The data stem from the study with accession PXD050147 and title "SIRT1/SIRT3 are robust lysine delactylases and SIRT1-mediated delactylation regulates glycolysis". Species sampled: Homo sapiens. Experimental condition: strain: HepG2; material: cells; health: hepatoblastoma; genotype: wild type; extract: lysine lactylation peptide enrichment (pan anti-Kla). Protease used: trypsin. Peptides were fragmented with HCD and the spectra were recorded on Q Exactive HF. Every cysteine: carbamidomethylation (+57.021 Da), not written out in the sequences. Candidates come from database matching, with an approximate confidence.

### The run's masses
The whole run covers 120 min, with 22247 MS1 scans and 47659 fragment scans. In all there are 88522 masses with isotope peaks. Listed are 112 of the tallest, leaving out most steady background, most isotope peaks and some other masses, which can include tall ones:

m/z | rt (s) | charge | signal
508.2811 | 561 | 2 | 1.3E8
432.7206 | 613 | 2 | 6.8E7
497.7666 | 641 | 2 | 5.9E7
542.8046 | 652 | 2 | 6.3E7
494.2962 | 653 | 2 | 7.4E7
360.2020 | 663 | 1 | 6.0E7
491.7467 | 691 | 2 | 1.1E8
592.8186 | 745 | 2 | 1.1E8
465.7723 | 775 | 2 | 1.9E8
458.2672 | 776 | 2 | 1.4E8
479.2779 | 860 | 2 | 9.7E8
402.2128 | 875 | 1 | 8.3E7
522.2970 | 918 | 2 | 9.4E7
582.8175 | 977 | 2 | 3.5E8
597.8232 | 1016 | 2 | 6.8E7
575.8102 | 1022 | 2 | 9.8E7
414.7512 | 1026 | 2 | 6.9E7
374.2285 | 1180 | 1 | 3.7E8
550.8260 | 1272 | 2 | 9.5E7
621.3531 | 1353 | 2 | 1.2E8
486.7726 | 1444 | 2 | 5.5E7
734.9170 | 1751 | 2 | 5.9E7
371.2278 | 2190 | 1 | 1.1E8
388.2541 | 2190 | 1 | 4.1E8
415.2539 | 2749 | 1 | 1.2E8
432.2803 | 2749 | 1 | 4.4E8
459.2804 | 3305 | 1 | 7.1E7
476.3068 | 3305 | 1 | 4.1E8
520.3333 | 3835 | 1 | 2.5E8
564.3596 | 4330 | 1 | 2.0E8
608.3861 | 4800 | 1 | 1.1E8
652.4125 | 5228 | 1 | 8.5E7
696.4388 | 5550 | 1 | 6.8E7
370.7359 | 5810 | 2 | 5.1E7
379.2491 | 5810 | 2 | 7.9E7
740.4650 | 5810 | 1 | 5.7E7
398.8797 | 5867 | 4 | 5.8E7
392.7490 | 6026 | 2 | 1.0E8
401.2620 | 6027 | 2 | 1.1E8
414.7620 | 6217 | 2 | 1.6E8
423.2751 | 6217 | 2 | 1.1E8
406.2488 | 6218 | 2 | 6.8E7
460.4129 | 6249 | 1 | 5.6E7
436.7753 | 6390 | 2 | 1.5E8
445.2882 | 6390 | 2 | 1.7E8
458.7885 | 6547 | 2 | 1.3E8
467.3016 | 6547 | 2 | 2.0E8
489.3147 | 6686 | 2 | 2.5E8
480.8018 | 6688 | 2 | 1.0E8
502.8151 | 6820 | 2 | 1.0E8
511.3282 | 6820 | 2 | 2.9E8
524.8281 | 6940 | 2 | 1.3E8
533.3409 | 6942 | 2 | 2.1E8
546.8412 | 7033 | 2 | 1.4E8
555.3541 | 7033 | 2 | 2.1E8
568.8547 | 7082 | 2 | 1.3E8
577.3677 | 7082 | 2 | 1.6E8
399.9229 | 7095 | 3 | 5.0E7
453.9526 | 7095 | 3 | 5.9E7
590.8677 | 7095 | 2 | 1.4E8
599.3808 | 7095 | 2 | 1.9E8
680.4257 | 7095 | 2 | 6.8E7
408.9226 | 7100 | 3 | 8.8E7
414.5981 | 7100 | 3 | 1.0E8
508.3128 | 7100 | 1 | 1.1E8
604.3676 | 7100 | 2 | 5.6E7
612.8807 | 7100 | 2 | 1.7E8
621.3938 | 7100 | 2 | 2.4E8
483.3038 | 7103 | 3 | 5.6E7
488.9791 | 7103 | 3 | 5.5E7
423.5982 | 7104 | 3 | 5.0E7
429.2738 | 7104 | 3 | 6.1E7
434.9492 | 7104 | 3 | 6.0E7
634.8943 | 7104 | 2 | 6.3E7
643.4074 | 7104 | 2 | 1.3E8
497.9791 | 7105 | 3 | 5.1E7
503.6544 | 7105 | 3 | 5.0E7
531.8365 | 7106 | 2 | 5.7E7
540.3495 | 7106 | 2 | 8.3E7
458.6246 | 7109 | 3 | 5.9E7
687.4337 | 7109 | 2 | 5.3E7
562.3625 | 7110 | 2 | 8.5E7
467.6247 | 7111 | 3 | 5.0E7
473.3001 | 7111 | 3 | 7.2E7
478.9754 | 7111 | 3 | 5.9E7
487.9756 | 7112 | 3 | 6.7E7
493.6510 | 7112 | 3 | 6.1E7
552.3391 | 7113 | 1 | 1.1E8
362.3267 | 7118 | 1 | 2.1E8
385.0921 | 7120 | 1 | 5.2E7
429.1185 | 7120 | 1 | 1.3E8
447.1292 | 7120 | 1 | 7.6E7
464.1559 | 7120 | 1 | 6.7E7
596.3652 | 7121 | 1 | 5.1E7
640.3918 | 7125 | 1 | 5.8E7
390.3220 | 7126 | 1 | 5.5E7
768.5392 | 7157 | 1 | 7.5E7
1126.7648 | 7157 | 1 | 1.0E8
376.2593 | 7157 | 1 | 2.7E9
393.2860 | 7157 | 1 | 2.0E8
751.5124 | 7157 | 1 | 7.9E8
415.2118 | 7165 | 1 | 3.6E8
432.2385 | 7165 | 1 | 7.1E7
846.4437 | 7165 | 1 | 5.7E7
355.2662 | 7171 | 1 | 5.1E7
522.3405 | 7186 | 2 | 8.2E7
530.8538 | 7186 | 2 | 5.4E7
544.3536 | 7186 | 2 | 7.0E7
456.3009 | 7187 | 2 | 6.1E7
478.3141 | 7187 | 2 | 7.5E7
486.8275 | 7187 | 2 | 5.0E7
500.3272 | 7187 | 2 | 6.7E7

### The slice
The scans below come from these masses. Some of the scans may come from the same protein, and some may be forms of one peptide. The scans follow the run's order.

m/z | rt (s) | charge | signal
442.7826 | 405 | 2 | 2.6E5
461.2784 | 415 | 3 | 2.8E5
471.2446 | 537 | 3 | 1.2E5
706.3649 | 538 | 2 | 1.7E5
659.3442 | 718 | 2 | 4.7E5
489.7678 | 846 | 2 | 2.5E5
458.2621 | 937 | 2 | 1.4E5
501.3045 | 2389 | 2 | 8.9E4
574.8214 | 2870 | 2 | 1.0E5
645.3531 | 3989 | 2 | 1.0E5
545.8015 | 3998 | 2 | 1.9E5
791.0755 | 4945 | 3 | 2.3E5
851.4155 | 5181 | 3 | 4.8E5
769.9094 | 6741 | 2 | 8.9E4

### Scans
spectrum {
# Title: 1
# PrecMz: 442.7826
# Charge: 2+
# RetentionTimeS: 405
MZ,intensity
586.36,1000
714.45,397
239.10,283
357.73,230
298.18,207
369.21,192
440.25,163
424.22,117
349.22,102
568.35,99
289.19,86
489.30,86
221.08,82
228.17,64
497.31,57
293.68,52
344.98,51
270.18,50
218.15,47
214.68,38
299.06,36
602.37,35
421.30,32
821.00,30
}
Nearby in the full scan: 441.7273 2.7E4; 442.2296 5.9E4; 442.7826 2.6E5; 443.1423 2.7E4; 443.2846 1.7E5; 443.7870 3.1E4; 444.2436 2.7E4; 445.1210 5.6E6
Potential peptides:
1. AVKPK(lac)AAK: 75%
2. another sequence or form: 25%
Protein: Histone H1.2 (H1-2, P16403) (or a close relative), if the peptide is right
Fragment annotation:
y2: 218.15
y3: 289.19
y4: 489.30
y5: 586.36
y5^2: 293.68
y6: 714.45
y6^2: 357.73
y6-17^2: 349.22
int(VK): 228.17
int(PK(lac)-28): 270.18
int(PK(lac)): 298.18
int(PK(lac)A): 369.21
int(PK(lac)AA): 440.25
int(KPK(lac)A): 497.31

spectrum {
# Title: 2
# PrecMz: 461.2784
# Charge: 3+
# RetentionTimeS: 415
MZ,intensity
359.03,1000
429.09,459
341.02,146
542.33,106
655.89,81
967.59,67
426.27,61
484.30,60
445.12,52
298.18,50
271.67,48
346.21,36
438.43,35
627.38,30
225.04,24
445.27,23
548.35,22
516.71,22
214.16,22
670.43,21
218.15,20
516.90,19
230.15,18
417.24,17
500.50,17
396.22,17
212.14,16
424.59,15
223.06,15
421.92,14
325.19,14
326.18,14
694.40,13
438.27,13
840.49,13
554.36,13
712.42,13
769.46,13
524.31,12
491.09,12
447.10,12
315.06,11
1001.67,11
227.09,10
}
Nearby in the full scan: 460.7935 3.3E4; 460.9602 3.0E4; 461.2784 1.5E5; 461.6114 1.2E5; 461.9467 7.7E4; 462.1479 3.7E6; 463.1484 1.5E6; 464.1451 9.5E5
Potential peptides:
1. AGGTKPK(lac)KPVGAAK: 85%
2. another sequence or form: 15%
Protein: Histone H1.2 (H1-2, P16403)
Fragment annotation:
y2: 218.15
y4: 346.21
y5: 445.27
y6: 542.33
y6^2: 271.67
y7: 670.43
y9: 967.59
y9^2: 484.30
y10^2: 548.35
y12^2: 627.38
y13^2: 655.89
b8: 840.49
b7-18: 694.40

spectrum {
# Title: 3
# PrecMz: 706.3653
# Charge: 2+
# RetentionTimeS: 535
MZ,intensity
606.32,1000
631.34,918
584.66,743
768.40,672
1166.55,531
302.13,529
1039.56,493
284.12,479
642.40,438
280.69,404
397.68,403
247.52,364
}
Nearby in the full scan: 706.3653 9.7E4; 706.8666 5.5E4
Potential peptides:
1. AETAAK(lac)HGEAQVK: 85%
2. another sequence or form: 15%
Protein: Phosphoglycerate mutase 1 (PGAM1, P18669) (or a close relative)
Fragment annotation:
y6: 631.34
y7: 768.40
y9: 1039.56
y11^2: 606.32
b3: 302.13
b11: 1166.55
b3-18: 284.12

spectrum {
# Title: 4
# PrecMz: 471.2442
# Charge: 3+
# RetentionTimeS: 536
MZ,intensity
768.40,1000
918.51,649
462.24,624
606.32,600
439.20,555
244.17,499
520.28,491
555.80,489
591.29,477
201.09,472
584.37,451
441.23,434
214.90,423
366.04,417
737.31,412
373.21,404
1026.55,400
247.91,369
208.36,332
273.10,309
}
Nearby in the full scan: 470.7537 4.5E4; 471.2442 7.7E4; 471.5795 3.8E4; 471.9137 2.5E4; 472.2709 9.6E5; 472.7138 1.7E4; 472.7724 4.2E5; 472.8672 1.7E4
Potential peptides:
1. AETAAK(lac)HGEAQVK: 40%
2. another sequence or form: 60%
Protein: Phosphoglycerate mutase 1 (PGAM1, P18669) (or a close relative), if the peptide is right
Fragment annotation:
y7: 768.40
y9^2: 520.28
y10^2: 555.80
y11^2: 606.32
b2: 201.09

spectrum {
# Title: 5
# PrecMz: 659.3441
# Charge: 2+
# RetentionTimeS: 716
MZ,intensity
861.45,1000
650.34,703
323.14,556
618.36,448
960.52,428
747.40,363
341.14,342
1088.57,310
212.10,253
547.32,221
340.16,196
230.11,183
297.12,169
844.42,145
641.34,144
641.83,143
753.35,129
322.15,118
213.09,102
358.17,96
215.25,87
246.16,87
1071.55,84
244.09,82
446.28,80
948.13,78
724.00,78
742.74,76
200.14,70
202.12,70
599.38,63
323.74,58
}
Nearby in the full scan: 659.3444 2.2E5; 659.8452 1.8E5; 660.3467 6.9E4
Potential peptides:
1. QTQVNEATK(lac)AR: 90%
Protein: U4/U6 small nuclear ribonucleoprotein Prp31 (PRPF31, Q8WWY3)
Fragment annotation:
y2: 246.16
y3: 446.28
y4: 547.32
y5: 618.36
y6: 747.40
y7: 861.45
y8: 960.52
y9: 1088.57
b2: 230.11
b3: 358.17
y7-17: 844.42
y9-17: 1071.55
b2-18: 212.10
b2-17: 213.09
b3-18: 340.16
b3-17: 341.14
b7-18: 753.35
a2: 202.12
parent-18^2: 650.34
int(NE): 244.09

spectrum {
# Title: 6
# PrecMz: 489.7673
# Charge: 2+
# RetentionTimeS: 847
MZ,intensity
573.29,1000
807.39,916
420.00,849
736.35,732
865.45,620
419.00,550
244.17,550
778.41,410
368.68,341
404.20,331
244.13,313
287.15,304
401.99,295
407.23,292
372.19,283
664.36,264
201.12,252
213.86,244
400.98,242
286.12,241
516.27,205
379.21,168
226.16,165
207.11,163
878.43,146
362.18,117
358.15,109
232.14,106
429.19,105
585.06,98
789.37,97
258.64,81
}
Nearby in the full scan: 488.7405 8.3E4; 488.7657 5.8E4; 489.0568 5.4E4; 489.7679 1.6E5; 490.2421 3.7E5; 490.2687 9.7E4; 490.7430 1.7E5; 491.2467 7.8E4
Potential peptides:
1. LSNGK(lac)YPK: 90%
Protein: BCL-6 corepressor (BCOR, Q6W2J9)
Fragment annotation:
y2: 244.17
y3: 407.23
y5: 664.36
y6: 778.41
b2: 201.12
b4: 372.19
y2-18: 226.16

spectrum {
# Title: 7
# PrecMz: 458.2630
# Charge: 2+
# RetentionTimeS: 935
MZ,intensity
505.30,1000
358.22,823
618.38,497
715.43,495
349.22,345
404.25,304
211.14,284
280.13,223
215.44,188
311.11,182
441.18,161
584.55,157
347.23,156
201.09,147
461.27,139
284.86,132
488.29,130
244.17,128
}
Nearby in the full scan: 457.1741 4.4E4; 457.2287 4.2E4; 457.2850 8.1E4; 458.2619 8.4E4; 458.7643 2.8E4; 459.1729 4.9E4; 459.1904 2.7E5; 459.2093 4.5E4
Potential peptides:
1. EAPLTGK(lac)K: 75%
2. EAPLTGKK(lac): 15%
The doubt is over which residue is modified.
Protein: Protein KRI1 homolog (KRI1, Q8N9T8)
Fragment annotation under the best match:
y2: 347.23
y3: 404.25
y4: 505.30
y5: 618.38
y6: 715.43
y6^2: 358.22
b2: 201.09
y6-18^2: 349.22
b3-18: 280.13
int(PL): 211.14

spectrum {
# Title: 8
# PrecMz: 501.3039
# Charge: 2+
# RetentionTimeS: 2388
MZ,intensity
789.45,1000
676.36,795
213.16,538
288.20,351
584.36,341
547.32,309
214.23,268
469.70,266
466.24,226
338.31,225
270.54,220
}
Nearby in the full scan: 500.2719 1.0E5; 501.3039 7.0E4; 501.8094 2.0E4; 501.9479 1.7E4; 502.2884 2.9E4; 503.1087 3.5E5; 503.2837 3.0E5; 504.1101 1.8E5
Potential peptides:
1. VLLEK(lac)ATR: 40%
2. another sequence or form: 60%
Protein: Calcyclin-binding protein (CACYBP, Q9HB71), if the peptide is right
Fragment annotation:
y4: 547.32
y5: 676.36
y6: 789.45
b2: 213.16

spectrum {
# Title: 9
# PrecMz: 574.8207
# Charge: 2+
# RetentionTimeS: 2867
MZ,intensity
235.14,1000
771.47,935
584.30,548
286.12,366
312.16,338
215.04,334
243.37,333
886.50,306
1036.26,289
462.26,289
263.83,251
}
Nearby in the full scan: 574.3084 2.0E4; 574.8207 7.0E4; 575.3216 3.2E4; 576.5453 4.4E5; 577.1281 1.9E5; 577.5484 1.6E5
Potential peptides:
1. YVDPVISK(lac)R: 40%
2. another sequence or form: 60%
Protein: Ensconsin (MAP7, Q14244), if the peptide is right
Fragment annotation:
y3: 462.26
y6: 771.47
y7: 886.50
a2: 235.14
int(VDP): 312.16

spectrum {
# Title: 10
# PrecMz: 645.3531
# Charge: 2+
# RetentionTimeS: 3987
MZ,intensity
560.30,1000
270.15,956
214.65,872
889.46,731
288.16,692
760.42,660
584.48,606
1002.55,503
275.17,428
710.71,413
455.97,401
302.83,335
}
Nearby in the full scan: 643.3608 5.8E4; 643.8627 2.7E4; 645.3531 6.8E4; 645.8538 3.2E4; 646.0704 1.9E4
Potential peptides:
1. SSLLEK(lac)GLDGAK: 40%
2. another sequence or form: 60%
Protein: Dermcidin (DCD, P81605), a common contaminant, if the peptide is right
Fragment annotation:
y3: 275.17
y6: 560.30
y7: 760.42
y8: 889.46
y9: 1002.55
b3: 288.16
b3-18: 270.15

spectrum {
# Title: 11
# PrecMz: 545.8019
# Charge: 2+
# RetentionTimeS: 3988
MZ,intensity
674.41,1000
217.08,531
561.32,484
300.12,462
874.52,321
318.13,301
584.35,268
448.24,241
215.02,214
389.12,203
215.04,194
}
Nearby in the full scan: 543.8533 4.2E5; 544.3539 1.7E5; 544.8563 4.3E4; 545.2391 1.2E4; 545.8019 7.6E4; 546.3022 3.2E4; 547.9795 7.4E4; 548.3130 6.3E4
Potential peptides:
1. TDTVLILCR: 99%
Protein: Calcyclin-binding protein (CACYBP, Q9HB71)
Fragment annotation:
y3: 448.24
y4: 561.32
y5: 674.41
y7: 874.52
b2: 217.08
b3-18: 300.12

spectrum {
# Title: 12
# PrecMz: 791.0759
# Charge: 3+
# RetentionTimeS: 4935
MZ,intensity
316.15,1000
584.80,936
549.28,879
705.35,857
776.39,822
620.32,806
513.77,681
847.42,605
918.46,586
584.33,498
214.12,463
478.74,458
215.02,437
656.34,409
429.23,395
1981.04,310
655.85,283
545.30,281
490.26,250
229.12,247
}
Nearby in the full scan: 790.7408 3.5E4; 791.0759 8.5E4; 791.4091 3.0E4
Potential peptides:
1. DK(lac)LAQQQAAAAAAAAAAASQQGSAK at M+1: 90%
Protein: F-box-like/WD repeat-containing protein TBL1XR1 (TBL1XR1, Q9BZK7)
Fragment annotation:
y5: 490.26
y7: 705.35
y8: 776.39
y9: 847.42
y10: 918.46
b2: 316.15
b3: 429.23
b9^2: 513.77
b10^2: 549.28
b11^2: 584.80
b12^2: 620.32
b13^2: 655.85
int(AAA): 214.12

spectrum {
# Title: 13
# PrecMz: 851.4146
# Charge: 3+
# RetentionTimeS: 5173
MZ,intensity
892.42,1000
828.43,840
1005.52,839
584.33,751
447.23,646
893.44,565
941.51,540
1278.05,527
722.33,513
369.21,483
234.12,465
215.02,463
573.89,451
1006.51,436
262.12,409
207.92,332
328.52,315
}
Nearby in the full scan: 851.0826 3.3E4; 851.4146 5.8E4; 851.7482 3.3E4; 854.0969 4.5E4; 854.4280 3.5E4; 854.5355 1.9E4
Potential peptides:
1. NFSDNQLQEGK(lac)NVIGLQM(ox)GTNR at M+1: 40%
2. another sequence or form: 60%
Protein: Transgelin-2 (TAGLN2, P37802), if the peptide is right
Fragment annotation:
y4: 447.23
y6: 722.33
y8: 892.42
y9: 1005.52
b2: 262.12
y9-64: 941.51
a2: 234.12

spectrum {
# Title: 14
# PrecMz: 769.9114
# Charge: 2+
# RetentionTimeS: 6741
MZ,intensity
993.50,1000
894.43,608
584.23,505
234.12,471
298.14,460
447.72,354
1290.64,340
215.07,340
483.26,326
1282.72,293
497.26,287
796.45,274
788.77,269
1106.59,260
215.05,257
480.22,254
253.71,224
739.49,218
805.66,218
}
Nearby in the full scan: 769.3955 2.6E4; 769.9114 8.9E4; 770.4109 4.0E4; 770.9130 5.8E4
Potential peptides:
1. GAVHDVK(lac)DVLDSVL: 40%
2. another sequence or form: 60%
Protein: Dermcidin (DCD, P81605), a common contaminant, if the peptide is right
Fragment annotation:
b5: 480.22
b8: 894.43
b8^2: 447.72
b9: 993.50
b9^2: 497.26
b10: 1106.59
b12-18: 1290.64

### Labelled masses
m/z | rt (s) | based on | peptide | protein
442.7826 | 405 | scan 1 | AVKPK(lac)AAK (uncertain) | H1-2 (or a close relative), if the peptide is right
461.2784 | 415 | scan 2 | AGGTKPK(lac)KPVGAAK | H1-2
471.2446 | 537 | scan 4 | AETAAK(lac)HGEAQVK (only a guess) | PGAM1 (or a close relative), if the peptide is right
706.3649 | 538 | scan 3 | AETAAK(lac)HGEAQVK | PGAM1 (or a close relative)
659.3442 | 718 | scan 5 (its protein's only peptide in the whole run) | QTQVNEATK(lac)AR | PRPF31 (rests on one peptide)
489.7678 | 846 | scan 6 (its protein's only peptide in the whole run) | LSNGK(lac)YPK | BCOR (rests on one peptide)
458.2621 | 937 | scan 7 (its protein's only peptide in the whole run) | EAPLTGK(lac)K (site uncertain) | KRI1 (rests on one peptide)
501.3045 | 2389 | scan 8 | VLLEK(lac)ATR (only a guess) | CACYBP, if the peptide is right
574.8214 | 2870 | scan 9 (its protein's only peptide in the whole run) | YVDPVISK(lac)R (only a guess) | MAP7, if the peptide is right (rests on one peptide)
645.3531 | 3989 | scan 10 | SSLLEK(lac)GLDGAK (only a guess) | DCD, a contaminant, if the peptide is right
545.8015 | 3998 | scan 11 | TDTVLILCR | CACYBP
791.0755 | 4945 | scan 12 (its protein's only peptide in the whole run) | DK(lac)LAQQQAAAAAAAAAAASQQGSAK at M+1 | TBL1XR1 (rests on one peptide)
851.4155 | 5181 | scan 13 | NFSDNQLQEGK(lac)NVIGLQM(ox)GTNR at M+1 (only a guess) | TAGLN2, if the peptide is right
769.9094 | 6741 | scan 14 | GAVHDVK(lac)DVLDSVL (only a guess) | DCD, a contaminant, if the peptide is right